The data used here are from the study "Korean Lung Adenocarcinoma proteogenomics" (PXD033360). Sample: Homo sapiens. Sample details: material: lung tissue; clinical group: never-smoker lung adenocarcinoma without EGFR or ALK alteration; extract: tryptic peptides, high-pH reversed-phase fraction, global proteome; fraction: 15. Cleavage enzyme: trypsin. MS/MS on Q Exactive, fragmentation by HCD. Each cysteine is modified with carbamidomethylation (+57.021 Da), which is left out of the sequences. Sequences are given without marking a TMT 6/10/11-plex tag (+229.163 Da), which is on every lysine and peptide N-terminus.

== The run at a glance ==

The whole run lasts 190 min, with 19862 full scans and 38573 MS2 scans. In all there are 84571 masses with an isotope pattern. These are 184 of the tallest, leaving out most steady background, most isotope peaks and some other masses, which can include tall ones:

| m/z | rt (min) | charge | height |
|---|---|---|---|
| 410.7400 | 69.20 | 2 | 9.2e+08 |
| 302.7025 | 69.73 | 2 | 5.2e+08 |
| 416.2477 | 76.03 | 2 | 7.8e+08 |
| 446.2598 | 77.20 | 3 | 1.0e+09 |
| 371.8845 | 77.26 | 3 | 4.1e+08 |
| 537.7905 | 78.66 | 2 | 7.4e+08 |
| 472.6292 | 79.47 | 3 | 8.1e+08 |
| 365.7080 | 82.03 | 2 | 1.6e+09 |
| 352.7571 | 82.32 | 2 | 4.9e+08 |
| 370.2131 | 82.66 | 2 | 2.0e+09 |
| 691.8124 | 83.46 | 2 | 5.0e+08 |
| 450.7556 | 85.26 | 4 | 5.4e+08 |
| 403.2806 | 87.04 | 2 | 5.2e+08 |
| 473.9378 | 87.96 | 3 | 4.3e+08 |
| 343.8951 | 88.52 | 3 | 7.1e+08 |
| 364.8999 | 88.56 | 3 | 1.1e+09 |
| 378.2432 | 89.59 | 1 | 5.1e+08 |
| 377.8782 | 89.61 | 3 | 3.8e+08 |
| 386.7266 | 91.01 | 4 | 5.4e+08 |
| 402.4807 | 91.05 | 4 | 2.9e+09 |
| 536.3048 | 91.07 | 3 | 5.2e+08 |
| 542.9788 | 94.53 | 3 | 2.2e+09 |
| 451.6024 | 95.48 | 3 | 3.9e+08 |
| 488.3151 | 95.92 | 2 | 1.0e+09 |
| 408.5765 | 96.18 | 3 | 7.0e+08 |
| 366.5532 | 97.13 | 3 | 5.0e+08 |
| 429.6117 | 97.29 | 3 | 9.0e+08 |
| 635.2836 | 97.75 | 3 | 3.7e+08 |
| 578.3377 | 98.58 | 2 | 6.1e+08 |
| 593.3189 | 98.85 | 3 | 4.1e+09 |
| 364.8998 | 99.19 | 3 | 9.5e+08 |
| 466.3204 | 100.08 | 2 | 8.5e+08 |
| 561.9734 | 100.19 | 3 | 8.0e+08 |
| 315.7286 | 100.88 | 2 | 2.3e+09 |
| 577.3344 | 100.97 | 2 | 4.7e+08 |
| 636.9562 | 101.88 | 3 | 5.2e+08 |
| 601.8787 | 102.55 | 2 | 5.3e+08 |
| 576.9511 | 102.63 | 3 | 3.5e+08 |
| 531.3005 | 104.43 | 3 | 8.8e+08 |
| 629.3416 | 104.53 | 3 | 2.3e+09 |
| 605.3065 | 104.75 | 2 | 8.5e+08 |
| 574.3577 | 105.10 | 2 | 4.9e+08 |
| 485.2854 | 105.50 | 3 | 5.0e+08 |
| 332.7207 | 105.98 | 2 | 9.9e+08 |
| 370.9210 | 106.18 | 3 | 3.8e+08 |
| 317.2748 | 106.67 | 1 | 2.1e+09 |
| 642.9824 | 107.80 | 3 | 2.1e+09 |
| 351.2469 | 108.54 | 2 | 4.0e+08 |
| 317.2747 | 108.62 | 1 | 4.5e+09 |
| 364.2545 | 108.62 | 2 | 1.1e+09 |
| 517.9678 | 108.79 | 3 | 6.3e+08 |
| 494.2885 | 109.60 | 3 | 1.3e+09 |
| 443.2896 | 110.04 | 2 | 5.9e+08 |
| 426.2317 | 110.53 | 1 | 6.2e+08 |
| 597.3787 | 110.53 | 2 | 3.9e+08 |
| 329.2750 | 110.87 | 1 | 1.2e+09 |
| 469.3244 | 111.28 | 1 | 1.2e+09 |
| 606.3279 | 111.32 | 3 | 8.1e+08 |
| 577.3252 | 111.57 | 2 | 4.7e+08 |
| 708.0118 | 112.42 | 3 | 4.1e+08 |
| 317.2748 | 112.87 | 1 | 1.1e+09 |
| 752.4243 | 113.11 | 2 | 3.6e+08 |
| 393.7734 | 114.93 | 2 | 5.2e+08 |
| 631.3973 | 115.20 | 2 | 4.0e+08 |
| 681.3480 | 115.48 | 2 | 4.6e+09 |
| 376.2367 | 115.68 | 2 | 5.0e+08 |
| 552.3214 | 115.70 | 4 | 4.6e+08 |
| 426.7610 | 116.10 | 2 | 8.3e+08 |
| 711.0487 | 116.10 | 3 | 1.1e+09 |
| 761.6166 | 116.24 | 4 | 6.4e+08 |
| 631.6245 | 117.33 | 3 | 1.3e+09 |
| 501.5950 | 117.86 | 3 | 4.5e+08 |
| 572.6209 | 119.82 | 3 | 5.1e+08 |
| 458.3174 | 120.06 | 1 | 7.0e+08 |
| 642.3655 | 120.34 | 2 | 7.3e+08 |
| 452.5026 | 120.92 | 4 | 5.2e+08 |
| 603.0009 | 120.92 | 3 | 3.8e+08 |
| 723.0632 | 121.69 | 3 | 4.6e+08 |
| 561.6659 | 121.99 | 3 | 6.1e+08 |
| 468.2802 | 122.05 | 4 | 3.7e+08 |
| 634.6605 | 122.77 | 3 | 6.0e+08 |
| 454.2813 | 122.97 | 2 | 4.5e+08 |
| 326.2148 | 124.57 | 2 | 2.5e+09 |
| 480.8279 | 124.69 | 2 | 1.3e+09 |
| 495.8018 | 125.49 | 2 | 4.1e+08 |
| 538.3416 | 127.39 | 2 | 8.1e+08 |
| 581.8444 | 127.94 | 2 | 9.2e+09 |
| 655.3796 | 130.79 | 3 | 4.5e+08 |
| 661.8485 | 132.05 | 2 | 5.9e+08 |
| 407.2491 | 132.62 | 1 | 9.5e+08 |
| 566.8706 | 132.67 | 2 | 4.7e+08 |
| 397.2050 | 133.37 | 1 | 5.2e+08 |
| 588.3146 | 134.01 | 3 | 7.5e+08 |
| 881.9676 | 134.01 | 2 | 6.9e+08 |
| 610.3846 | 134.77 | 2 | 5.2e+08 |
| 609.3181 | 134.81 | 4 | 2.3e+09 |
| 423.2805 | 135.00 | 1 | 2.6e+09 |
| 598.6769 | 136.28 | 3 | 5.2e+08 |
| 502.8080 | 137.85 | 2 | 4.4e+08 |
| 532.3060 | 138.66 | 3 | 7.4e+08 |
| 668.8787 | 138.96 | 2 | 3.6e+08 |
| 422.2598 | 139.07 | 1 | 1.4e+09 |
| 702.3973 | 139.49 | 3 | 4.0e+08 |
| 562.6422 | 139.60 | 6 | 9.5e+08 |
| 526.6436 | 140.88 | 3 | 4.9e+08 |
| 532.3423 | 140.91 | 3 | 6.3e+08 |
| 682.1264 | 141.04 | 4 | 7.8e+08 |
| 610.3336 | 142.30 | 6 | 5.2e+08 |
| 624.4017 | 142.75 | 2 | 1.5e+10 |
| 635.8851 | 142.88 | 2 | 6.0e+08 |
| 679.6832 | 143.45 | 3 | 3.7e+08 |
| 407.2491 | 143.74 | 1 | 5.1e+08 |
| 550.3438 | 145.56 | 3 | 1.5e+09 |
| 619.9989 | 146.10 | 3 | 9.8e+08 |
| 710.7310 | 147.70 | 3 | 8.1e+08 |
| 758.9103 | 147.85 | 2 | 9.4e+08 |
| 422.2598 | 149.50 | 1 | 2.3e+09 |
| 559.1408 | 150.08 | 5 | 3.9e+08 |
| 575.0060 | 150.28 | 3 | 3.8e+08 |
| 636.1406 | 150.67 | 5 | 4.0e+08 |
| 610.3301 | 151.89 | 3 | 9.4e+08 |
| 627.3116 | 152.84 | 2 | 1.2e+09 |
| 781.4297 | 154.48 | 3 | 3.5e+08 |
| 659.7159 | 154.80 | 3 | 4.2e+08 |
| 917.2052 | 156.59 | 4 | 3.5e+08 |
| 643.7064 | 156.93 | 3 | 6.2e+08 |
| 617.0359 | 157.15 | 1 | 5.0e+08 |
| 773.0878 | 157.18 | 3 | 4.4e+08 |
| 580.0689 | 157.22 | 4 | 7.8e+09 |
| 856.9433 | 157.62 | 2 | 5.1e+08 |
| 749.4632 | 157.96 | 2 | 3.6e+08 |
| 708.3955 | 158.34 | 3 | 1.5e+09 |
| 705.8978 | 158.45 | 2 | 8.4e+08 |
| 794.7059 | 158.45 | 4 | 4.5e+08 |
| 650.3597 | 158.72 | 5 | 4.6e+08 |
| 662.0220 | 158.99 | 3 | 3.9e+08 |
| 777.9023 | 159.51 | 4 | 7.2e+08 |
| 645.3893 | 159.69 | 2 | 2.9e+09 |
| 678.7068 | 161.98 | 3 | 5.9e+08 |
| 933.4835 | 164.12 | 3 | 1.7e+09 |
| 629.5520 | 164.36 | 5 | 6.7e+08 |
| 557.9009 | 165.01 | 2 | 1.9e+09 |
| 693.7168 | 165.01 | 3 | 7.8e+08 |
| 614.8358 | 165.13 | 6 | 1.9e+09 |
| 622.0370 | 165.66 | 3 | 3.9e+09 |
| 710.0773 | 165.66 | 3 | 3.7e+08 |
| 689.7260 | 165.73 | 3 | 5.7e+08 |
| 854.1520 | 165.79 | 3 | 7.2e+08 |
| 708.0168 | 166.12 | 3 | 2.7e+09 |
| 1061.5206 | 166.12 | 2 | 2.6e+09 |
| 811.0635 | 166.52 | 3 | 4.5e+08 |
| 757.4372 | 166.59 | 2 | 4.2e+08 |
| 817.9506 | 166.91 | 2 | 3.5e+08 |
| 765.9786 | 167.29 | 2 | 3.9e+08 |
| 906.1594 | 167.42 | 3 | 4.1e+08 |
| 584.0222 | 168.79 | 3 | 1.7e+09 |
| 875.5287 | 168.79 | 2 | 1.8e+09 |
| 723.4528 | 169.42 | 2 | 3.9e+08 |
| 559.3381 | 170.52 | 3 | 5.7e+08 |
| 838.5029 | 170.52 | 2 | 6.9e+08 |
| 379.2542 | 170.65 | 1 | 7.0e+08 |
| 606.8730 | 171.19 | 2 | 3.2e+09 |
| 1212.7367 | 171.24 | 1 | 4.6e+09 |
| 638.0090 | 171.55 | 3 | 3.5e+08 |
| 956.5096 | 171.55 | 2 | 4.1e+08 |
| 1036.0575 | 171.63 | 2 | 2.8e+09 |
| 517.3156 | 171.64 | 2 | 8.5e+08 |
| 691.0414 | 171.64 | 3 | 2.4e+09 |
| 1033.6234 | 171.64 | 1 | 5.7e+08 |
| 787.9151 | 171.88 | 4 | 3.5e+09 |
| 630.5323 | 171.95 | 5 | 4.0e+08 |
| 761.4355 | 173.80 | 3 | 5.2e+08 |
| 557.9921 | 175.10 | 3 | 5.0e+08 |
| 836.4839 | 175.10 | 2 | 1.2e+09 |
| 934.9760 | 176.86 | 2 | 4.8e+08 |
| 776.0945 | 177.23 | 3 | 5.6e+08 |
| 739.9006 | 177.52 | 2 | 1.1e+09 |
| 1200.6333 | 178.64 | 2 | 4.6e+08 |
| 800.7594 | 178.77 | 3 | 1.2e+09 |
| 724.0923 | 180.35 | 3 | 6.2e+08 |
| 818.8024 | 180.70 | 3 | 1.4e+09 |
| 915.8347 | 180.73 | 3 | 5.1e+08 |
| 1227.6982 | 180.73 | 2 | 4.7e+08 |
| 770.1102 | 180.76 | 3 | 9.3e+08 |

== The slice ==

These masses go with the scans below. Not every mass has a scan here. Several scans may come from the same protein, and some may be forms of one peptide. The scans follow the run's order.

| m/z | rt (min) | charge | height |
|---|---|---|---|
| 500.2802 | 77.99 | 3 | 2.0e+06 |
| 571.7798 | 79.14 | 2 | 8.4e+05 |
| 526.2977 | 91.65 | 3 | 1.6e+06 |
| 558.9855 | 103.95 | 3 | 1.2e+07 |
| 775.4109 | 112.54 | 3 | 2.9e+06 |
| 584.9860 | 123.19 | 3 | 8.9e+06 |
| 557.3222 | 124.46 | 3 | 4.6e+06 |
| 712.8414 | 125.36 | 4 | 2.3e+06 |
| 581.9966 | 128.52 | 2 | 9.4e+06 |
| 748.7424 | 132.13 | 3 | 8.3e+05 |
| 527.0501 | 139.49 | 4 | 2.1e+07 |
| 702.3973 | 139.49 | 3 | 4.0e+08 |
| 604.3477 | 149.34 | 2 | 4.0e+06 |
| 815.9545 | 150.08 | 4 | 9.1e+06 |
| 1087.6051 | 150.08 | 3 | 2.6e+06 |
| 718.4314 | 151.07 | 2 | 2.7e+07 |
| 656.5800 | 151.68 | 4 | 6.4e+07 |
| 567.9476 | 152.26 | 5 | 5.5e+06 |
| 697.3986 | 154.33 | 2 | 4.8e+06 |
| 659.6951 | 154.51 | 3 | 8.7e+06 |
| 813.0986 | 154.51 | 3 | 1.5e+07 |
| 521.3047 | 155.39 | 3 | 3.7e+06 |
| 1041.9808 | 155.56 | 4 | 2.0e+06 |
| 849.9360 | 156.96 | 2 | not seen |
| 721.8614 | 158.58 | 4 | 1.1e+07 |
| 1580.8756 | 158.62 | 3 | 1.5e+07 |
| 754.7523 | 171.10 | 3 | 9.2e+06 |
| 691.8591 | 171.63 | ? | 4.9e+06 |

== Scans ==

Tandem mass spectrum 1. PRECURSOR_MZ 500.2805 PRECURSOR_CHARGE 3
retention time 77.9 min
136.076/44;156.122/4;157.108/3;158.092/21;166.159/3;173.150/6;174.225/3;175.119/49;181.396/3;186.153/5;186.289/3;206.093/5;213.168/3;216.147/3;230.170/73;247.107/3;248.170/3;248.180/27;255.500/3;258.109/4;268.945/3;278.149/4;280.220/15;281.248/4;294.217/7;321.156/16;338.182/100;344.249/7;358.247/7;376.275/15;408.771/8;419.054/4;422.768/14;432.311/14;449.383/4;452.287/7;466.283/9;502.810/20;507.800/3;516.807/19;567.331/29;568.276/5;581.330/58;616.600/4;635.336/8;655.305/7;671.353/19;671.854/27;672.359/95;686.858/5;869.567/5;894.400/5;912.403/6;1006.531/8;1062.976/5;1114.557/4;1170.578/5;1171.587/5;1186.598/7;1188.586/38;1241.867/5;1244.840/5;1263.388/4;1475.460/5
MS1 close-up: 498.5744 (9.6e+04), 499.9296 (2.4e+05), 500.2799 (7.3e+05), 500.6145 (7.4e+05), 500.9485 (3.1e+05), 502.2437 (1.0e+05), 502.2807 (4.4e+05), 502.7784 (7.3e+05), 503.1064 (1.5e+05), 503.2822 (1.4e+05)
Interpreted peaks:
338.182 → y2
230.170 → whole tag
581.330 → b6^2+
175.119 → y1
136.076 → imm. Y
158.092 → y1-17
516.807 → b5^2+
321.156 → y2-17
422.768 → b3^2+
466.283 → b4^2+
655.305 → y5
358.247 → b2^2+
294.217 → b1^2+
912.403 → y7
568.276 → y4
894.400 → y7-18
258.109 → int(QE)
507.800 → b5-18^2+
157.108 → y1-18
What it could be:
* KQESTEYR: 99%
From: Vimentin (VIM, P08670)

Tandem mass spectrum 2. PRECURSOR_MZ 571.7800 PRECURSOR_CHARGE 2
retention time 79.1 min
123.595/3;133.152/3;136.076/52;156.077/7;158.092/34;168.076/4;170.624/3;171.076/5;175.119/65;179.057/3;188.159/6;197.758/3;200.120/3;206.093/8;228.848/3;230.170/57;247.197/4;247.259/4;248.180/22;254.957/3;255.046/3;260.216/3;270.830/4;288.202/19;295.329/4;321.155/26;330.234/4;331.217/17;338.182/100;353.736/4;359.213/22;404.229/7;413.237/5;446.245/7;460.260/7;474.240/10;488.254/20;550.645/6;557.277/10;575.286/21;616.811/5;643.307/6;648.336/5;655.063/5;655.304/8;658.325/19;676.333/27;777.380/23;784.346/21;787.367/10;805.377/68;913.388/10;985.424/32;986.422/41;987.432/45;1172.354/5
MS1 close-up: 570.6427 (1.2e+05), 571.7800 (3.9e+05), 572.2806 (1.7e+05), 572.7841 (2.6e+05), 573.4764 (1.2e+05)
Relative to scan 1, the neutral mass is about 356.27 Da lighter. The peaks in common include scan 1's y1, y2 and y5.
Interpreted peaks:
338.182 → y2
805.377 → b5
175.119 → y1
230.170 → whole tag
136.076 → imm. Y
158.092 → y1-17
676.333 → b4
321.155 → y2-17
777.380 → a5
359.213 → b1
575.286 → b3
784.346 → y6
488.254 → b2
658.325 → b4-18
331.217 → a1
787.367 → b5-18
557.277 → b3-18
655.304 → y5
460.260 → a2
648.336 → a4
What it could be:
* Q(+0.98)ESTEYR: 99%
From: Vimentin (VIM, P08670)

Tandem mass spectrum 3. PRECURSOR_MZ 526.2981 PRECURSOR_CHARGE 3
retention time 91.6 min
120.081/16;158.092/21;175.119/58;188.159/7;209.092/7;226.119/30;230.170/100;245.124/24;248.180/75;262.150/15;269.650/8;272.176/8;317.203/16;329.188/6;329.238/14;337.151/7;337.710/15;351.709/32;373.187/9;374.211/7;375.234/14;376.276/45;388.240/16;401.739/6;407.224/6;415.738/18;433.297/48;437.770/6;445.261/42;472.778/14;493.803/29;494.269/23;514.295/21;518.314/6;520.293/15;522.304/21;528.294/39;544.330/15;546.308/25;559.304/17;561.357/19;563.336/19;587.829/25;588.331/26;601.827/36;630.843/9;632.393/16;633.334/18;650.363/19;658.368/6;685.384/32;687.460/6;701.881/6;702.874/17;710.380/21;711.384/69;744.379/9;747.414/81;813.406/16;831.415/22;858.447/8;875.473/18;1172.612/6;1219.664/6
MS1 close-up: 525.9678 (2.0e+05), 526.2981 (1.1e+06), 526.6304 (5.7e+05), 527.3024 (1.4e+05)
Interpreted peaks:
230.170 → whole tag
747.414 → y6
175.119 → y1
445.261 → b3
528.294 → b8^2+
601.827 → b9^2+
351.709 → b5^2+
685.384 → b5-17
226.119 → int(QP)
546.308 → b4
245.124 → y2-17
522.304 → y4
158.092 → y1-17
650.363 → y5
415.738 → b6^2+
875.473 → y7
633.334 → y5-17
120.081 → imm. F
317.203 → b1
388.240 → b2
520.293 → prec-18^3+
262.150 → y2
375.234 → y3
630.843 → y11^2+
373.187 → int(PQF)
858.447 → y7-17
374.211 → y6^2+
518.314 → a4
658.368 → b10^2+
701.881 → b11^2+
407.224 → b6-17^2+
1172.612 → y10-17
What it could be:
* SAGTRQPQFISR: 99%
From: Vitronectin (VTN, P04004)

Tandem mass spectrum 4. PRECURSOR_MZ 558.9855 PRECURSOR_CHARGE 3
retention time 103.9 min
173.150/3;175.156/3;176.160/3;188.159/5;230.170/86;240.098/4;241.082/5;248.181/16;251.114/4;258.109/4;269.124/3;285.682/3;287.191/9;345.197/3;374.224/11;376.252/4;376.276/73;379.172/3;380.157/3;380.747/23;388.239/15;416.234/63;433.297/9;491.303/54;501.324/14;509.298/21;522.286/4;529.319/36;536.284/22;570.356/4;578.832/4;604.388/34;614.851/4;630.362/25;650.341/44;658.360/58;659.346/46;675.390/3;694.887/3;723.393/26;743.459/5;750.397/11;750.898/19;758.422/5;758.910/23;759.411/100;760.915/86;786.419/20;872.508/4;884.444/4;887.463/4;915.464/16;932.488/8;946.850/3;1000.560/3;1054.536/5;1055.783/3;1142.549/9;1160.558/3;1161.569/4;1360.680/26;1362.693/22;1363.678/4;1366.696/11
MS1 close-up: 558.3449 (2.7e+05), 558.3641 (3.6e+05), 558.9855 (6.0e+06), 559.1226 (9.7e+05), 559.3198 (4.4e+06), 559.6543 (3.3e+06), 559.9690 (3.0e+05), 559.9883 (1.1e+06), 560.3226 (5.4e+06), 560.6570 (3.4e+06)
Interpreted peaks:
230.170 → whole tag
376.276 → y1
416.234 → b2
658.360 → b4
491.303 → y2
650.341 → b9^2+
529.319 → b3
604.388 → y3
630.362 → y8^2+
380.747 → y4^2+
536.284 → b7^2+
509.298 → y6^2+
786.419 → b5
915.464 → b6
388.239 → a2
501.324 → a3
287.191 → b1
758.422 → a5
1054.536 → b7-17
743.459 → y4-17
240.098 → int(EQ-18)
258.109 → int(EQ)
887.463 → a6
872.508 → y5-17
694.887 → y9^2+
1000.560 → y6-17
What it could be:
* GEIEQERIDK: 60%
* GEIEQERLDK: 40%
These differ only by I and L, which have the same mass.
From: Plasma membrane calcium-transporting ATPase 1 (ATP2B1, P20020) (or a close relative)

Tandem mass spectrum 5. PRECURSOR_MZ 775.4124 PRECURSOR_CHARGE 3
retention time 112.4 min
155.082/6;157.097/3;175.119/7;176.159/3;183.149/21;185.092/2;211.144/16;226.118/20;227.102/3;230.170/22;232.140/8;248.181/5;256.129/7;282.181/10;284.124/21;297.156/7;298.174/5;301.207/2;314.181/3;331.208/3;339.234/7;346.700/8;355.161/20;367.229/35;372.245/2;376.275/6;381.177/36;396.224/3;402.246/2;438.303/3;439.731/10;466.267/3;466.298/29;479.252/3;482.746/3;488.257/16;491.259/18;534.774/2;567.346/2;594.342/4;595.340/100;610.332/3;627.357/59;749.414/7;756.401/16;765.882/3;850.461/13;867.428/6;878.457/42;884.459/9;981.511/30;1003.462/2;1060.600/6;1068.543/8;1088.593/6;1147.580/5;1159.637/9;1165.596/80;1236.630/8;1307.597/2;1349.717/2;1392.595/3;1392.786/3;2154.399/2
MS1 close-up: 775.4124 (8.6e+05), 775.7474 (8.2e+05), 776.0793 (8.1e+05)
Interpreted peaks:
595.340 → b3
1165.596 → y11
627.357 → y6
878.457 → b6
381.177 → int(PGEP)
367.229 → b1
981.511 → y9
466.298 → b2
230.170 → whole tag
284.124 → int(EPG)
183.149 → int(PL-28)
355.161 → int(PQE)
226.118 → int(PQ)
491.259 → y9^2+
756.401 → y7
211.144 → int(PL)
488.257 → b7^2+
850.461 → a6
439.731 → b6^2+
282.181 → int(PLA)
1159.637 → b9
884.459 → y8
232.140 → y2
1068.543 → y10
1236.630 → y12
346.700 → b4^2+
749.414 → b5
297.156 → int(PQA)
339.234 → a1
175.119 → y1
256.129 → int(APS)
155.082 → int(PG)
867.428 → y8-17
1088.593 → b8
1060.600 → a8
1147.580 → y11-18
298.174 → b3^2+
227.102 → int(EP)
157.097 → int(VG)
314.181 → y6^2+
396.224 → int(PQAV)
331.208 → y3
466.267 → int(PLAPS)
479.252 → b7-18^2+
438.303 → a2
482.746 → y9-17^2+
610.332 → y6-17
567.346 → a3
402.246 → y4
1349.717 → y13
185.092 → int(PS)
534.774 → y10^2+
What it could be:
* HVEPGEPLAPSPQEPQAVGR: 99%
From: Cell growth regulator with EF hand domain protein 1 (CGREF1, Q99674)

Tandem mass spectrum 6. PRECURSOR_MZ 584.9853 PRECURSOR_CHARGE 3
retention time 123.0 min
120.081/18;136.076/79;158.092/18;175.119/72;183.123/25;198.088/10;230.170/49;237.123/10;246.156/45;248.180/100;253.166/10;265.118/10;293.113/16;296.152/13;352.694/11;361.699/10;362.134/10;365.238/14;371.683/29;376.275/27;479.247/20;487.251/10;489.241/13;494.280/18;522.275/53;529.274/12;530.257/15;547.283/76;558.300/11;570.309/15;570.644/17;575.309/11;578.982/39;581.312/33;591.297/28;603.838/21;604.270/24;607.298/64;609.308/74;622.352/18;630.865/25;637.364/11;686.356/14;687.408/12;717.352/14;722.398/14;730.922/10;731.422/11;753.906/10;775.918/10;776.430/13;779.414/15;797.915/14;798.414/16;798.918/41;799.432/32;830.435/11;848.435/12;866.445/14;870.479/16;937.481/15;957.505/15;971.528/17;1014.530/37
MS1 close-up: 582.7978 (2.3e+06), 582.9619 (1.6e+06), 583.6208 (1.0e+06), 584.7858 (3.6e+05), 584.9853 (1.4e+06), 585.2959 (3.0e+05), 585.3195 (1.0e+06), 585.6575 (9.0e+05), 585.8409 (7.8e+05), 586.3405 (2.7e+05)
Interpreted peaks:
136.076 → imm. Y
547.283 → y5
609.308 → b3
175.119 → y1
522.275 → b2
230.170 → whole tag
578.982 → prec-18^3+
1014.530 → y10-17
581.312 → a3
591.297 → b3-18
603.838 → b9^2+
158.092 → y1-17
494.280 → a2
870.479 → y8-17
957.505 → y9-17
937.481 → b7
530.257 → y5-17
779.414 → b5
686.356 → y6-17
722.398 → b4
866.445 → b6
529.274 → y5-18
848.435 → b6-18
What it could be:
* T(+27.99)YSLGSALRPSTSR: 45%
* TYS(+27.99)LGSALRPSTSR: 45%
The fragments leave the site open.
From: Vimentin (VIM, P08670)

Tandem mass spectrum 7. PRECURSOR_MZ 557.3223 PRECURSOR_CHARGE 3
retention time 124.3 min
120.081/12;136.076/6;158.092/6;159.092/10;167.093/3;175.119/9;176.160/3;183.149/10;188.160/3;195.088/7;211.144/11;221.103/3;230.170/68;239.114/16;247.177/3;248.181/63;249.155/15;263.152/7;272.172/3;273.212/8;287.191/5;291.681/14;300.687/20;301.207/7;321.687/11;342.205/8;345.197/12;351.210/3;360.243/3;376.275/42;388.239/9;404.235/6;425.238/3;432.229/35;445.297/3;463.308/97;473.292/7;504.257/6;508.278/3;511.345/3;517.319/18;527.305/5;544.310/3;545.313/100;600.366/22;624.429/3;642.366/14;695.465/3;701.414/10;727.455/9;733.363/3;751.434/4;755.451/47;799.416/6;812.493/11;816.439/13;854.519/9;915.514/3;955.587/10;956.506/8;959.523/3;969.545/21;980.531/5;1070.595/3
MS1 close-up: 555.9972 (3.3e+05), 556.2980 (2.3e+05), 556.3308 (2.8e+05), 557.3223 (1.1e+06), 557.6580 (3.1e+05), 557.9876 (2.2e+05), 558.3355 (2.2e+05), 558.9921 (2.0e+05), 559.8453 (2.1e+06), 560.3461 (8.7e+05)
Interpreted peaks:
545.313 → b3
463.308 → y2
230.170 → whole tag
755.451 → b5
376.275 → y1
432.229 → b2
600.366 → y3
969.545 → b7
300.687 → y3^2+
517.319 → a3
239.114 → int(TH)
291.681 → y3-18^2+
642.366 → b4
816.439 → y5
345.197 → b1
211.144 → int(LP)
701.414 → y4
183.149 → int(LP-28)
727.455 → a5
854.519 → b6
342.205 → y4-18^2+
404.235 → a2
799.416 → y5-17
527.305 → b3-18
445.297 → y2-18
221.103 → int(TH-18)
425.238 → int(PLVD)
1070.595 → b8
351.210 → y4^2+
915.514 → y6
What it could be:
* DSLPLVDTHSK: 99%
From: Vimentin (VIM, P08670)

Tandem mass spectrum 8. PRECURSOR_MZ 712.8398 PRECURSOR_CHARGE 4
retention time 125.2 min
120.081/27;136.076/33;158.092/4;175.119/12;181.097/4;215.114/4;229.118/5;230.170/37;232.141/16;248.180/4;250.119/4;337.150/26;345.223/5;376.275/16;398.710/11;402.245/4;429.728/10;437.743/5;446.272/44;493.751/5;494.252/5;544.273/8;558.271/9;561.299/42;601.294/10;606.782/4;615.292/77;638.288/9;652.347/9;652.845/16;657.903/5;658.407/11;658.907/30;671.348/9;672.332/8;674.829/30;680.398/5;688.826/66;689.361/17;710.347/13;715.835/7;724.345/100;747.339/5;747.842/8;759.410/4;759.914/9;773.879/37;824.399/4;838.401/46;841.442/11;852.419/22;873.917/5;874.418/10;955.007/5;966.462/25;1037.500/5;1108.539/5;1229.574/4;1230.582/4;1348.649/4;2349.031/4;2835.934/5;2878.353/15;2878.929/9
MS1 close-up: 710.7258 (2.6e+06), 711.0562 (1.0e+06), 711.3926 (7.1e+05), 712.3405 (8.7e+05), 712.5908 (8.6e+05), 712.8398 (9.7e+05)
Interpreted peaks:
446.272 → y4
561.299 → y5
230.170 → whole tag
136.076 → imm. Y
120.081 → imm. F
966.462 → y8
852.419 → y7
689.361 → y6
232.141 → y2
175.119 → y1
638.288 → b8-18^2+
671.348 → y6-18
672.332 → y6-17
544.273 → y5-17
747.842 → b10-18^2+ 13C
747.339 → b10-18^2+
1037.500 → y9
1108.539 → y10
345.223 → y3
158.092 → y1-17
215.114 → y2-17
1230.582 → b8-64 13C
1229.574 → b8-64
What it could be:
* QMREM(+15.99)EENFAVEAANYQDTIGR selected as M+1: 50%
* QM(+15.99)REMEENFAVEAANYQDTIGR selected as M+1: 35%
The fragments leave the site open.
From: Vimentin (VIM, P08670)

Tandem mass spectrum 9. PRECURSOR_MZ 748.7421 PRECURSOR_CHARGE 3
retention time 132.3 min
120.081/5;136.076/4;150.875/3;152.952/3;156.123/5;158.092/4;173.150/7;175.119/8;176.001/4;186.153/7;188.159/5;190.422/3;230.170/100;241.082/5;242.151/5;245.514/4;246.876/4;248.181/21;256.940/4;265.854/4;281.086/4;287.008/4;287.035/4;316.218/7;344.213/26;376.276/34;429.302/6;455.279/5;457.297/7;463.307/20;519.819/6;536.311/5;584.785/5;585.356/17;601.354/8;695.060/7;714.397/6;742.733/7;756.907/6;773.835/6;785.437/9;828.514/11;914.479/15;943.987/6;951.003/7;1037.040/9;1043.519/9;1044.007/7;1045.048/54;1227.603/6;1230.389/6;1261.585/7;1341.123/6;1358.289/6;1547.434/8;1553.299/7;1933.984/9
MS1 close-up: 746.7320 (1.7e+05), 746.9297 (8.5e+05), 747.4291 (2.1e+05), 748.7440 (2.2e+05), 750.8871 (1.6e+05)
Interpreted peaks:
230.170 → whole tag
376.276 → y1
344.213 → b1
463.307 → y2
585.356 → b3
914.479 → b6
1043.519 → b7
785.437 → b5
601.354 → y5^2+
316.218 → a1
742.733 → prec-18^3+
1261.585 → b8
457.297 → b2
951.003 → y11^2+
714.397 → b4
756.907 → y8-18^2+
429.302 → a2
136.076 → imm. Y
What it could be:
* NLQEAEEW(+31.99)YKSK: 90%
From: Vimentin (VIM, P08670) (or a close relative)

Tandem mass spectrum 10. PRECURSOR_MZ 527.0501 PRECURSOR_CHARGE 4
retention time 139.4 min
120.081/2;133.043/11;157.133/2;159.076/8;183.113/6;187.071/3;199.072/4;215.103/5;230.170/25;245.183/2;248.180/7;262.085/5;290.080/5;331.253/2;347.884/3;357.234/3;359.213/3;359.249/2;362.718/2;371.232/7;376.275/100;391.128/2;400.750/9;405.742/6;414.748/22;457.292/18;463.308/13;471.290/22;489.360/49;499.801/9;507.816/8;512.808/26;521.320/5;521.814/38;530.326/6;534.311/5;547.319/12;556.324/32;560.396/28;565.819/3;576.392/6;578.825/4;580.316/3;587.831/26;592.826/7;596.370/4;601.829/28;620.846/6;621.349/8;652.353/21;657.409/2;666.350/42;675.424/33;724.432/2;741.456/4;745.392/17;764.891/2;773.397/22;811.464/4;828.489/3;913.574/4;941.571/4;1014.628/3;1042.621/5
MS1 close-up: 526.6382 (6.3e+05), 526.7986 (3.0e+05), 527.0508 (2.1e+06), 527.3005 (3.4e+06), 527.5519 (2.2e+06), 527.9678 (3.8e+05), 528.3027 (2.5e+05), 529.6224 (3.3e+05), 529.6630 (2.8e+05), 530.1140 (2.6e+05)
Interpreted peaks:
376.275 → y1
489.360 → y2
666.350 → b9^2+
521.814 → b7^2+
675.424 → y4
560.396 → y3
601.829 → b8^2+
512.808 → b7-18^2+
230.170 → whole tag
471.290 → b6^2+
414.748 → b5^2+
773.397 → b11^2+
133.043 → imm. C(cam)
159.076 → int(DA-28)
592.826 → b8-18^2+
371.232 → b4^2+
405.742 → b5-18^2+
290.080 → int(CE)
1042.621 → b7
215.103 → int(VD)
262.085 → int(TC)
941.571 → b6
913.574 → a6
596.370 → b3-17
811.464 → b5-17
741.456 → b4
828.489 → b5
187.071 → int(DA)
1014.628 → a7
391.128 → int(TCE)
657.409 → y4-18
245.183 → y2^2+
764.891 → b11-17^2+
359.249 → y1-17
362.718 → b4-17^2+
724.432 → b4-17
What it could be:
* RQVQSLTCEVDALK: 99%
From: Vimentin (VIM, P08670)

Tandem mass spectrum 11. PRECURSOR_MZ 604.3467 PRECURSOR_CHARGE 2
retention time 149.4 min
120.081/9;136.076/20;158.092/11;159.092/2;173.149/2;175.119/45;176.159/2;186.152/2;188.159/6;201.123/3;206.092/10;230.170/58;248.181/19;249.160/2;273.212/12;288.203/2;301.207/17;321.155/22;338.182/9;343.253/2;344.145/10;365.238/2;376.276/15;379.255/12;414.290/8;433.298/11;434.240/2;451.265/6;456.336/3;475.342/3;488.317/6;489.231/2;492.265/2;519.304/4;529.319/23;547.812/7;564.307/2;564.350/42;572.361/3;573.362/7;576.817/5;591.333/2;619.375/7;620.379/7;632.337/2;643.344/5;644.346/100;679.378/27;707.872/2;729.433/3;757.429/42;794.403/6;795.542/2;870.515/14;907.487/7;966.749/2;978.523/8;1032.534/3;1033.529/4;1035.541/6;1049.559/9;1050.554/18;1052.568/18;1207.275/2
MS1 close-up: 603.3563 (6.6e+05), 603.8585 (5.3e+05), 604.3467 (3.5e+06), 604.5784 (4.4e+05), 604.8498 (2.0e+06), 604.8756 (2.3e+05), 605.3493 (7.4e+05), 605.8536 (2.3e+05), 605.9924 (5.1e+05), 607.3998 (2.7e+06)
Interpreted peaks:
644.346 → b4
230.170 → whole tag
175.119 → y1
564.350 → y4
757.429 → b5
679.378 → y5
529.319 → b3
321.155 → y2-17
136.076 → imm. Y
301.207 → b1
870.515 → b6
273.212 → a1
158.092 → y1-17
344.145 → int(LDD)
338.182 → y2
414.290 → b2
907.487 → y7
451.265 → y3
794.403 → y6
729.433 → a5
434.240 → y3-17
What it could be:
* ALDDIIYR: 99%
From: Hyccin (HYCC1, Q9BYI3)

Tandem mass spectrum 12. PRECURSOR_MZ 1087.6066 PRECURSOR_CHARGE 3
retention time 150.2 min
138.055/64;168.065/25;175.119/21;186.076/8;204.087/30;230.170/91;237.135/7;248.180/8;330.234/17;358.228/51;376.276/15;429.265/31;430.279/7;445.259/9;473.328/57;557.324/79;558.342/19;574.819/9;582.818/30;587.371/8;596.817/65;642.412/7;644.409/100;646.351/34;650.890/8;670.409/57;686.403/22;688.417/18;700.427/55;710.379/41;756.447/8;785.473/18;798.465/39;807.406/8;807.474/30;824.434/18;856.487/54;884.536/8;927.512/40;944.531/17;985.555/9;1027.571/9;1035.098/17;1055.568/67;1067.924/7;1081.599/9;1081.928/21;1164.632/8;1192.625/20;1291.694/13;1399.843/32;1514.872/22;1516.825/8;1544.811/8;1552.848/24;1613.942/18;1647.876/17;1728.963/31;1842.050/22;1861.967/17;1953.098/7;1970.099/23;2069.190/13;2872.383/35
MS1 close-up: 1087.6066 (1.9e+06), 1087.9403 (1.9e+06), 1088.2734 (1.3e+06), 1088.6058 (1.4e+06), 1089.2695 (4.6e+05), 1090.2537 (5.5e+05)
Interpreted peaks:
644.409 → y6
230.170 → whole tag
557.324 → b3
1055.568 → b7
596.817 → b8^2+
670.409 → b4
700.427 → y11^2+
856.487 → y8
358.228 → b1
710.379 → b10^2+
927.512 → b6
798.465 → b5
646.351 → b9^2+
1399.843 → y11
429.265 → b2
1728.963 → y14
807.474 → y13^2+
1970.099 → y16
1514.872 → y12
1842.050 → y15
1081.928 → prec-17^3+
175.119 → y1
1192.625 → b8
824.434 → b12^2+
1613.942 → y13
1861.967 → b14
1035.098 → y17^2+
1647.876 → b12
330.234 → a1
1291.694 → b9
2069.190 → y17
1027.571 → a7
985.555 → y16^2+
1081.599 → prec-18^3+
1164.632 → a8
650.890 → y10^2+
1953.098 → y16-17
237.135 → int(HV)
642.412 → a4
430.279 → y4
What it could be:
* QAQIQEQHVQIDVDVSKPDLTAALR: 99%
From: Vimentin (VIM, P08670)

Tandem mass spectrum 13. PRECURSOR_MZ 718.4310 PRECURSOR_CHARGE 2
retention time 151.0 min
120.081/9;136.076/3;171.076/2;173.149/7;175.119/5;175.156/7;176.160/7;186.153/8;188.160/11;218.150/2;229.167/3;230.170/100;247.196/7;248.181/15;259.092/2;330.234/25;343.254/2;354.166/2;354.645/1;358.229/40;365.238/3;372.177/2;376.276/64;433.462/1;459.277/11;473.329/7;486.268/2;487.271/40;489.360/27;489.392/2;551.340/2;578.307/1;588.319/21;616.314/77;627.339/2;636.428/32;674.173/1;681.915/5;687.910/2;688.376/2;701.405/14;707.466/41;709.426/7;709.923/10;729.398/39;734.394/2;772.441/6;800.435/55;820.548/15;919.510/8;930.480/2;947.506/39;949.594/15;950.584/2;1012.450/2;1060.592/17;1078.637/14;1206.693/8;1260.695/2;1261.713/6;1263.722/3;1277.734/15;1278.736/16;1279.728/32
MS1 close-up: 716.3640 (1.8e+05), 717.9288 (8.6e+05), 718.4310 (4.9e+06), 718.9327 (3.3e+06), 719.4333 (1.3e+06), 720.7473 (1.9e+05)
Interpreted peaks:
230.170 → whole tag
616.314 → b3
376.276 → y1
800.435 → b5
707.466 → y4
487.271 → b2
358.229 → b1
729.398 → b4
947.506 → b6
636.428 → y3
489.360 → y2
330.234 → a1
588.319 → a3
1060.592 → b7
820.548 → y5
949.594 → y6
701.405 → a4
1078.637 → y7
459.277 → a2
709.923 → prec-17^2+
120.081 → imm. F
919.510 → a6
709.426 → prec-18^2+
772.441 → a5
372.177 → int(EEI)
259.092 → int(EE)
354.166 → int(EEI-18)
930.480 → b6-17
What it could be:
* QEEIAFLK: 99%
From: Vimentin (VIM, P08670) (or a close relative)

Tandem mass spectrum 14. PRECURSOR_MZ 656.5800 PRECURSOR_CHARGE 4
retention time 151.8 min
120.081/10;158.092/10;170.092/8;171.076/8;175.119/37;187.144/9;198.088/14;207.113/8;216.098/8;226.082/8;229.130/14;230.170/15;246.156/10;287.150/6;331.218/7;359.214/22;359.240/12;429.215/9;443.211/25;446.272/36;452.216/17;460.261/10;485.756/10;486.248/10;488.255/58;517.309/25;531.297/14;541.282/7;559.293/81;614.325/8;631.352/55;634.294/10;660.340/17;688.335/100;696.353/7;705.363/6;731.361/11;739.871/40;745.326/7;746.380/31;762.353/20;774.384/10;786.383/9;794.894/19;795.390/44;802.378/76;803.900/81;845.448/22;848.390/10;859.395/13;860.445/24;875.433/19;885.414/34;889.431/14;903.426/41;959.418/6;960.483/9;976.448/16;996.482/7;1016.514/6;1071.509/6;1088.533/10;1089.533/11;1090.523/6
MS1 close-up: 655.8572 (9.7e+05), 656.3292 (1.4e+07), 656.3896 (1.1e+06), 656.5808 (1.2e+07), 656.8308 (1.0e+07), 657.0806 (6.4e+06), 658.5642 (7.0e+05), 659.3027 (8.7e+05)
Interpreted peaks:
688.335 → b4
803.900 → y14^2+
559.293 → b3
802.378 → b5
488.255 → b2
631.352 → y6
795.390 → y14-17^2+
903.426 → b6
739.871 → y13^2+
175.119 → y1
446.272 → y4
885.414 → b6-18
746.380 → y7
517.309 → y5
860.445 → y15^2+
845.448 → y8
359.214 → b1
794.894 → y14-18^2+
875.433 → a6
660.340 → a4
230.170 → whole tag
198.088 → int(NT-18)
889.431 → b13^2+
531.297 → a3
229.130 → y2-17
359.240 → y3
1089.533 → y10 13C
731.361 → y13-17^2+
460.261 → a2
120.081 → imm. F
158.092 → y1-17
1088.533 → y10
246.156 → y2
774.384 → a5
960.483 → y9
216.098 → int(NT)
614.325 → y6-17
541.282 → b3-18
996.482 → b15^2+
331.218 → a1
696.353 → y12^2+
1016.514 → b7
1071.509 → y10-17
What it could be:
* EEAENTLQSFRQDVDNASLAR selected as M+1: 99%
From: Vimentin (VIM, P08670)

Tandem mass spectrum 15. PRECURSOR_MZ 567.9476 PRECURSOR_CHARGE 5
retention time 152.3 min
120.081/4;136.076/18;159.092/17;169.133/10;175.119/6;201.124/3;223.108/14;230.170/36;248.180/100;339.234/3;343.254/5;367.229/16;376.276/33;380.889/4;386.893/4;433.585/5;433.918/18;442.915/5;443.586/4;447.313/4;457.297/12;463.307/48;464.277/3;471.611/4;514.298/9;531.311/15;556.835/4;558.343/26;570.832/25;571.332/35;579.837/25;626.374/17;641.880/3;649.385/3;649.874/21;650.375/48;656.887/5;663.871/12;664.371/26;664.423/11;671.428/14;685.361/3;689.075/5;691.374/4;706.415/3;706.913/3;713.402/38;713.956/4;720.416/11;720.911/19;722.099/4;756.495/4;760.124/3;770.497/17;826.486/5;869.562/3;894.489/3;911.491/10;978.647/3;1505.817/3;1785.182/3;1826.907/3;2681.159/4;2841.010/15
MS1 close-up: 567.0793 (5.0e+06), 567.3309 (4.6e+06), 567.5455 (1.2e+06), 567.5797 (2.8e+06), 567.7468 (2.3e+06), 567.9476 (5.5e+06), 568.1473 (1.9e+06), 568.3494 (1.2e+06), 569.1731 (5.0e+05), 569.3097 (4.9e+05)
Interpreted peaks: no assignments
What it could be: no confident match

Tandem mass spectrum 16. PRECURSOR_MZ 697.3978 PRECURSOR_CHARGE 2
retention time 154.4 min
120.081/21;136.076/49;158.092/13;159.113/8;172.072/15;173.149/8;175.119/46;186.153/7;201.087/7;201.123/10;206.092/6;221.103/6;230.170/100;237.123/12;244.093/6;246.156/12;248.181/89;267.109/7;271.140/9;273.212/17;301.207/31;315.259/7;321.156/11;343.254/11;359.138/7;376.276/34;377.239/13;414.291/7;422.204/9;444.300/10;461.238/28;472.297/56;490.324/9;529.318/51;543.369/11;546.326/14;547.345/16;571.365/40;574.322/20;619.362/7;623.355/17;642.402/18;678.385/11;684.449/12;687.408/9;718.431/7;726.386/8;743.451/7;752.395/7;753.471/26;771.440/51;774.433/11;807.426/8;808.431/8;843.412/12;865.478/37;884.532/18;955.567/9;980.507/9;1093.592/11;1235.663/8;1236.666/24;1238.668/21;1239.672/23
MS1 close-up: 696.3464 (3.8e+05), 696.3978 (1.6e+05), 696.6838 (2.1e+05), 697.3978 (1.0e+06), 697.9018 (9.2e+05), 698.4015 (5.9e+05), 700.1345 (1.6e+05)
Interpreted peaks:
230.170 → whole tag
771.440 → b5
529.318 → b3
136.076 → imm. Y
175.119 → y1
865.478 → y7
301.207 → b1
884.532 → b6
642.402 → b4
273.212 → a1
623.355 → y5
158.092 → y1-17
1093.592 → y9
321.156 → y2-17
980.507 → y8
955.567 → b7
422.204 → y3-17
743.451 → a5
414.291 → b2
752.395 → y6
What it could be:
* ALDIEIATYR: 85%
* ALDLEIATYR: 10%
These differ only by I and L, which have the same mass.
From: Vimentin (VIM, P08670) (or a close relative)

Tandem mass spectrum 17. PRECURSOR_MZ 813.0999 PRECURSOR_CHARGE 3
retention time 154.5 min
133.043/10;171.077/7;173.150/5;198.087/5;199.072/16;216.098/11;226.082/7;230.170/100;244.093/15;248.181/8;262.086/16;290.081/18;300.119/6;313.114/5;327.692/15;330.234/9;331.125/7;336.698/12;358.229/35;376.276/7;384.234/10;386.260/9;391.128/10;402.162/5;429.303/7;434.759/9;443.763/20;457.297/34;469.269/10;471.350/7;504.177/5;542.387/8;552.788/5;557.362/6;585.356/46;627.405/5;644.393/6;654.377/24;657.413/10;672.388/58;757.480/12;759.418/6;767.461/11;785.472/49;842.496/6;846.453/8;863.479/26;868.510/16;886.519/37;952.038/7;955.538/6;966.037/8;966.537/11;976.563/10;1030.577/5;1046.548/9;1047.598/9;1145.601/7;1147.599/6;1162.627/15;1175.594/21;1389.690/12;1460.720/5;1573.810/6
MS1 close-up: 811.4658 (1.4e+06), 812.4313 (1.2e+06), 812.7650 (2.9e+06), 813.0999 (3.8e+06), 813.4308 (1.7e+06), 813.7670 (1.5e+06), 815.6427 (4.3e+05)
Interpreted peaks:
230.170 → whole tag
672.388 → b4
785.472 → b5
585.356 → b3
886.519 → b6
358.229 → b1
457.297 → b2
654.377 → b4-18
1175.594 → b8
290.081 → int(CE)
262.086 → int(TC)
868.510 → b6-18
244.093 → int(NE)
1389.690 → b10
757.480 → a5
216.098 → int(QS)
767.461 → b5-18
966.537 → b13^2+ 13C
657.413 → int(DALK)
133.043 → imm. C(cam)
391.128 → int(TCE)
330.234 → a1
1046.548 → b7
542.387 → int(ALK)
846.453 → y6-18
966.037 → b13^2+
429.303 → a2
1145.601 → y9-18
331.125 → y3-18
226.082 → int(NE-18)
471.350 → int(LK)
1147.599 → a8
557.362 → a3
644.393 → a4
1573.810 → b12
1460.720 → b11
504.177 → int(CEVD)
1030.577 → y8-18
198.087 → int(QS-18)
402.162 → int(GTNE)
What it could be:
* QVQSLTCEVDALKGTNES: 90%
From: Vimentin (VIM, P08670)

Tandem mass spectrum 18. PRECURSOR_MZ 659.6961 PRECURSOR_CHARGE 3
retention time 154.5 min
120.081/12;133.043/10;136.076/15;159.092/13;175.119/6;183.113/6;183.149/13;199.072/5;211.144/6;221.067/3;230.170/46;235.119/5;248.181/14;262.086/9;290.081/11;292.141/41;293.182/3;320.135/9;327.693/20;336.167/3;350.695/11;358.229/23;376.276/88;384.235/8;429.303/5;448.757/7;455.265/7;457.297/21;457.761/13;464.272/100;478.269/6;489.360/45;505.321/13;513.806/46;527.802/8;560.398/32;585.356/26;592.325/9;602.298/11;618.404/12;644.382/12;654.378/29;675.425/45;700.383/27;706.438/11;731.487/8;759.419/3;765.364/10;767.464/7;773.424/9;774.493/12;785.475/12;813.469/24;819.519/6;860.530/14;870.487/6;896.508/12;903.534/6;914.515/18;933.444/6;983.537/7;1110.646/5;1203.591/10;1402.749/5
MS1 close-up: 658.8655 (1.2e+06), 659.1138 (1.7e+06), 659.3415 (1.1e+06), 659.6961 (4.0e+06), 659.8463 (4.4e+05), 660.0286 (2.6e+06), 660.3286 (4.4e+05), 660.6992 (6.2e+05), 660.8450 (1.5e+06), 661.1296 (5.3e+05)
Against scan 10, the neutral mass is about 128.10 Da lighter. Recurring here: that scan's y1, y2, y3 and y4. Moved by the same mass: that scan's b5 to 700.383 (b4 here), b6 to 813.469 (b5 here), b7 to 914.515 (b6 here).
Interpreted peaks:
376.276 → y1
230.170 → whole tag
489.360 → y2
675.425 → y4
560.398 → y3
700.383 → b4
585.356 → b3
813.469 → b5
358.229 → b1
457.297 → b2
914.515 → b6
896.508 → b6-18
785.475 → a5
774.493 → y5
1203.591 → b8
133.043 → imm. C(cam)
903.534 → y6
429.303 → a2
What it could be:
* QVQS(+27.99)LTCEVDALK: 80%
* QVQSLT(+27.99)CEVDALK: 10%
The fragments leave the site open.
From: Vimentin (VIM, P08670)

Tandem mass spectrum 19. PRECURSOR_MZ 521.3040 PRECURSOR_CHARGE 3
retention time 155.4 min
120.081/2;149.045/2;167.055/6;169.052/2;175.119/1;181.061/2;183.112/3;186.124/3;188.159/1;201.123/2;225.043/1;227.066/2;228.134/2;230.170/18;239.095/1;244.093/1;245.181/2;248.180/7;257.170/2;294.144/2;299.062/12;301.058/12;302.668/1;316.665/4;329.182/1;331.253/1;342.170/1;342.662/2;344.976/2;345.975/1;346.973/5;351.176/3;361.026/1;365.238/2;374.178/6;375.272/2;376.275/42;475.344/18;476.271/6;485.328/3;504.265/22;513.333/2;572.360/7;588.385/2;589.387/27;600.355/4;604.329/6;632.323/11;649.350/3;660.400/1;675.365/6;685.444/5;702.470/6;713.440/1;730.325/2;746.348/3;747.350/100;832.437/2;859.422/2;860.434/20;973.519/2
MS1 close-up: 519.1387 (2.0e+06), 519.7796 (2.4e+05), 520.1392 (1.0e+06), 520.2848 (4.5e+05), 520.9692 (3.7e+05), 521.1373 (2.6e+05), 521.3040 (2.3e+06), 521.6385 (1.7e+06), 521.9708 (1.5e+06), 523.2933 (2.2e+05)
Interpreted peaks:
747.350 → b4
376.275 → y1
589.387 → y3
504.265 → b2
860.434 → b5
230.170 → whole tag
475.344 → y2
632.323 → b3
572.360 → y3-17
476.271 → a2
604.329 → a3
702.470 → y4
685.444 → y4-17
832.437 → a5
973.519 → b6
228.134 → int(LN)
730.325 → b4-17
244.093 → int(QD)
What it could be:
* E(-18.01)YQDLLNVK: 90%
From: Vimentin (VIM, P08670) (or a close relative)

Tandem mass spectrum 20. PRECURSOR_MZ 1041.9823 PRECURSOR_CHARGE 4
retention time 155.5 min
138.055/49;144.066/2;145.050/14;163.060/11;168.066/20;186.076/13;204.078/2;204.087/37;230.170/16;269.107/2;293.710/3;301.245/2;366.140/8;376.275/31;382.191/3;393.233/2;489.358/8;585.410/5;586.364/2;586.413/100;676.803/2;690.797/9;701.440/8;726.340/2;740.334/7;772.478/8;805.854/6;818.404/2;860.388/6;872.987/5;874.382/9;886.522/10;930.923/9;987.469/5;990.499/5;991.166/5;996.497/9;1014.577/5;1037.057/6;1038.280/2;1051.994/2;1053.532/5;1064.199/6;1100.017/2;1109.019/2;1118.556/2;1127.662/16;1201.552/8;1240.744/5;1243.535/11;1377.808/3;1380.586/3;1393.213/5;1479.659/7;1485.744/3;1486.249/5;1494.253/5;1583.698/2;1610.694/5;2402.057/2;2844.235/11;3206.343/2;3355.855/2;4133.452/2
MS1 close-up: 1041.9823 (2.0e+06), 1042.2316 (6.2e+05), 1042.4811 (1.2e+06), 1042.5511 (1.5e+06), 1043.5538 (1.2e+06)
Interpreted peaks:
586.413 → y3
138.055 → HexNAc fragment oxonium
204.087 → HexNAc oxonium
376.275 → y1
168.066 → HexNAc-2H2O oxonium
1127.662 → y8
230.170 → whole tag
186.076 → HexNAc-H2O oxonium
886.522 → y6
996.497 → Y1^3+
701.440 → y4
489.358 → y2
772.478 → y5
366.140 → HexHexNAc oxonium
1064.199 → Y2^3+
1014.577 → y7
1240.744 → y9
1494.253 → Y1^2+
872.987 → y13^2+
293.710 → y3^2+
1377.808 → y10
382.191 → int(MHL)
1100.017 → b17^2+
393.233 → b1
269.107 → int(MH)
144.066 → HexNAc fragment oxonium
What it could be:
* YGN(+1378.48)MTEDHVMHLLQNADPLK selected as M+2: 90%
From: HLA class II histocompatibility antigen gamma chain (CD74, P04233)

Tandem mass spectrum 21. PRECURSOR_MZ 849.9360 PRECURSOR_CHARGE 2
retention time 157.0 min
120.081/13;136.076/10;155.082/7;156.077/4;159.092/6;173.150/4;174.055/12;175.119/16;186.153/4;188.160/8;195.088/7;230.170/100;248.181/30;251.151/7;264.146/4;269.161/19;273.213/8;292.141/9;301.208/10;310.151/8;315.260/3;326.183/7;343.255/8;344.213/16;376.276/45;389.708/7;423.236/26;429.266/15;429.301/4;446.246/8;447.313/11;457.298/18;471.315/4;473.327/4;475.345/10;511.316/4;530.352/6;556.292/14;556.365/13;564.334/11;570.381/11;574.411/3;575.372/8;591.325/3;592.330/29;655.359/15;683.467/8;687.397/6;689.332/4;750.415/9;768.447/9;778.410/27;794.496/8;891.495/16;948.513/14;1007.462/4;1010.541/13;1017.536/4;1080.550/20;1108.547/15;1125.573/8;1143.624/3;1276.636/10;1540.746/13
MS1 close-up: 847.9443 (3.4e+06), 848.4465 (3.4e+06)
Interpreted peaks:
230.170 → whole tag
592.330 → b3
778.410 → b4
423.236 → y4
1080.550 → a7
269.161 → y2
891.495 → b5
429.266 → b2
1108.547 → b7
948.513 → b6
564.334 → a3
136.076 → imm. Y
301.208 → b1
1276.636 → b9
292.141 → int(PGH)
750.415 → a4
273.213 → a1
326.183 → y3
251.151 → y2-18
159.092 → imm. W
591.325 → y6
What it could be:
* AQYWLGCPAPGHL: 99%
From: Vitronectin (VTN, P04004)

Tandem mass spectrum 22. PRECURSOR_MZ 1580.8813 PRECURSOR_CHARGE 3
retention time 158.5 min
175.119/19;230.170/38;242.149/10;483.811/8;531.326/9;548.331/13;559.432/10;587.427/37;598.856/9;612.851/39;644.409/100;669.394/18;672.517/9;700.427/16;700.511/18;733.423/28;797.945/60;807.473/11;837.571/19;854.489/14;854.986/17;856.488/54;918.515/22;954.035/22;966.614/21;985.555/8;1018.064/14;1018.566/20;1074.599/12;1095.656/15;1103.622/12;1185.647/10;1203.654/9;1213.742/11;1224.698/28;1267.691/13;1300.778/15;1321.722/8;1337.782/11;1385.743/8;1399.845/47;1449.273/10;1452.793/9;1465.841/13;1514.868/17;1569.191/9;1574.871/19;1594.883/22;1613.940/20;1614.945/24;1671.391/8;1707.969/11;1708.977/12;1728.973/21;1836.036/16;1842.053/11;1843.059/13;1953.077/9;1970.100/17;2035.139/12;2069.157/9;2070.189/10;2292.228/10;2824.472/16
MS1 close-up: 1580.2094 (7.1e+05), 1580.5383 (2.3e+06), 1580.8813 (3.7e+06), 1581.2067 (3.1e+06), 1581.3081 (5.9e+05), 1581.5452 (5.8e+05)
Interpreted peaks:
644.409 → y6
797.945 → b9^2+
856.488 → y8
1399.845 → y11
612.851 → b6^2+
230.170 → whole tag
587.427 → b1
733.423 → b8^2+
1224.698 → b6
1614.945 → y13 13C
1594.883 → b9
918.515 → b11^2+
954.035 → b12^2+
1728.973 → y14
966.614 → b4
1613.940 → y13
1018.566 → b13^2+ 13C
837.571 → b3
175.119 → y1
669.394 → b7^2+
700.511 → b2
1970.100 → y16
854.986 → b10^2+ 13C
1514.868 → y12
700.427 → y11^2+
1836.036 → b11
1300.778 → y10
1095.656 → b5
1018.064 → b13^2+
854.489 → b10^2+
548.331 → b5^2+
1843.059 → y15 13C
1465.841 → b8
1708.977 → b10 13C
1103.622 → y18^2+
1074.599 → b14^2+
1337.782 → b7
1213.742 → y9
1707.969 → b10
1842.053 → y15
807.473 → y13^2+
242.149 → int(IQ)
559.432 → a1
1203.654 → b16^2+
531.326 → y5
1452.793 → y24^2+
672.517 → a2
1953.077 → y16-17
483.811 → b4^2+
1385.743 → b19^2+
985.555 → y16^2+
What it could be:
* KLHEEEIQELQAQIQ(+0.98)EQHVQIDVDVSKPDLTAALR selected as M+1: 45%
* KLHEEEIQELQAQIQEQHVQIDVDVSKPDLTAALR selected as M+2: 30%
* KLHEEEIQELQAQIQEQ(+0.98)HVQIDVDVSKPDLTAALR selected as M+1: 15%
The extra dalton could be deamidation or an isotope peak.
From: Vimentin (VIM, P08670)

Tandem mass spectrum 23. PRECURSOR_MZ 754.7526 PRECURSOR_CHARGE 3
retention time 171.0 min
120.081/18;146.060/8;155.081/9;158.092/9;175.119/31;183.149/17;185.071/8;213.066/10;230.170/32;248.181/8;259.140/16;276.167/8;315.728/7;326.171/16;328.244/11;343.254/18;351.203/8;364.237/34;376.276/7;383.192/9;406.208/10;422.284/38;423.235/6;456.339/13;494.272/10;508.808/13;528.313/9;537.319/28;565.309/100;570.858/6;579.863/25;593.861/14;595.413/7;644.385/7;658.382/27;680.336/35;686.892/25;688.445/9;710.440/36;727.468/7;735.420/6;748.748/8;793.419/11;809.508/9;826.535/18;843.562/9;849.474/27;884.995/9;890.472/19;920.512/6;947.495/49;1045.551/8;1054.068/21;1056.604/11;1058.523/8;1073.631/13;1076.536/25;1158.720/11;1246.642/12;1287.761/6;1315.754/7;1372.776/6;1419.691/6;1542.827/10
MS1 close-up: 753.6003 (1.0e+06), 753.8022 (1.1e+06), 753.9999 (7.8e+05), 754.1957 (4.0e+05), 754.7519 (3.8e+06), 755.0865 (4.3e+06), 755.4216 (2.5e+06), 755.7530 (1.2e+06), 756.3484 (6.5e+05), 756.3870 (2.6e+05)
Interpreted peaks:
565.309 → y5
947.495 → y9
710.440 → b4-17
680.336 → y6
364.237 → b4^2+
230.170 → whole tag
175.119 → y1
537.319 → b7^2+
658.382 → b9^2+
849.474 → b13^2+
1076.536 → y10
686.892 → b10^2+
890.472 → y8
826.535 → b5
120.081 → imm. F
343.254 → b1
259.140 → y2-17
326.171 → int(PID)
593.861 → b8^2+
456.339 → b2
1073.631 → b7
508.808 → b6^2+
1246.642 → y12
793.419 → y7
1056.604 → b7-17
494.272 → y4
406.208 → y3-17
809.508 → b5-17
155.081 → int(GP)
528.313 → b7-18^2+
884.995 → b14^2+
158.092 → y1-17
383.192 → int(GPID)
1058.523 → y10-18
276.167 → y2
748.748 → prec-18^3+
727.468 → b4
1315.754 → b9
595.413 → b3-17
1419.691 → y13-17
735.420 → b11^2+
423.235 → y3
1372.776 → b10
1287.761 → a9
920.512 → b15^2+
What it could be:
* LIRDVW(+3.99)GIEGPIDAAFTR: 90%
From: Vitronectin (VTN, P04004)

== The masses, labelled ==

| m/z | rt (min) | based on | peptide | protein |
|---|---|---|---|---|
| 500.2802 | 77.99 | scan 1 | KQESTEYR | VIM |
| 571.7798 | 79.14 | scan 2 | Q(+0.98)ESTEYR | VIM |
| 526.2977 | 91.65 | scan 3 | SAGTRQPQFISR | VTN |
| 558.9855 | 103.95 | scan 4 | GEIEQERIDK (I or L uncertain) | ATP2B1 (or a close relative) |
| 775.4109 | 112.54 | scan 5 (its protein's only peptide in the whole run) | HVEPGEPLAPSPQEPQAVGR | CGREF1 (rests on one peptide) |
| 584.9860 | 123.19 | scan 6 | T(+27.99)YSLGSALRPSTSR (site uncertain) | VIM |
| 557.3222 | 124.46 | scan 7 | DSLPLVDTHSK | VIM |
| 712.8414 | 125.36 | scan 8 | QMREM(+15.99)EENFAVEAANYQDTIGR selected as M+1 (site uncertain) | VIM |
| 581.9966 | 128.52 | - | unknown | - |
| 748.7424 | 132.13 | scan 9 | NLQEAEEW(+31.99)YKSK | VIM (or a close relative) |
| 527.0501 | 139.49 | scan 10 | RQVQSLTCEVDALK | VIM |
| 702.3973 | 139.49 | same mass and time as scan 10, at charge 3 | RQVQSLTCEVDALK | VIM |
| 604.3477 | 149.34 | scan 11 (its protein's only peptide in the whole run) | ALDDIIYR | HYCC1 (rests on one peptide) |
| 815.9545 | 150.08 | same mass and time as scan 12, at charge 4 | QAQIQEQHVQIDVDVSKPDLTAALR | VIM |
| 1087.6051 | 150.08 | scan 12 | QAQIQEQHVQIDVDVSKPDLTAALR | VIM |
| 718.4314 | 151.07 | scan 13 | QEEIAFLK | VIM (or a close relative) |
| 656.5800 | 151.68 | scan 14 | EEAENTLQSFRQDVDNASLAR selected as M+1 | VIM |
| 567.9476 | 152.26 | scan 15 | unknown | - |
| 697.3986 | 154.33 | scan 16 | ALDIEIATYR | VIM (or a close relative) |
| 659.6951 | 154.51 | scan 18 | QVQS(+27.99)LTCEVDALK (site uncertain) | VIM |
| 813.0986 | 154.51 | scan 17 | QVQSLTCEVDALKGTNES | VIM |
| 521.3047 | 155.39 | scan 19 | E(-18.01)YQDLLNVK | VIM (or a close relative) |
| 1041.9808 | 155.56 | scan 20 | YGN(+1378.48)MTEDHVMHLLQNADPLK selected as M+2 | CD74 |
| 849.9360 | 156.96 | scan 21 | AQYWLGCPAPGHL | VTN |
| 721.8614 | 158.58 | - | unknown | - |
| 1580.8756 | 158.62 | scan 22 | KLHEEEIQELQAQIQ(+0.98)EQHVQIDVDVSKPDLTAALR selected as M+1 (uncertain) | VIM |
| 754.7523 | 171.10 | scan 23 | LIRDVW(+3.99)GIEGPIDAAFTR | VTN |
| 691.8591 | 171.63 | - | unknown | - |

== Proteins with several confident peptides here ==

- Scans 1, 2, 6, 7, 8, 9, 10, 12, 13, 14, 16, 17, 18, 19 and 22: 15 peptides of Vimentin (VIM, P08670). These scans cover residues 37-50, 197-217, 228-270, 283-294, 313-339, 343-364, 382-390, 392-401 and 429-439 of its 466 residues. 4 of the peptides could also come from a close relative.
- Scans 3, 21 and 23: 3 peptides of Vitronectin (VTN, P04004). These scans cover residues 195-212, 326-337 and 466-478 of its 478 residues.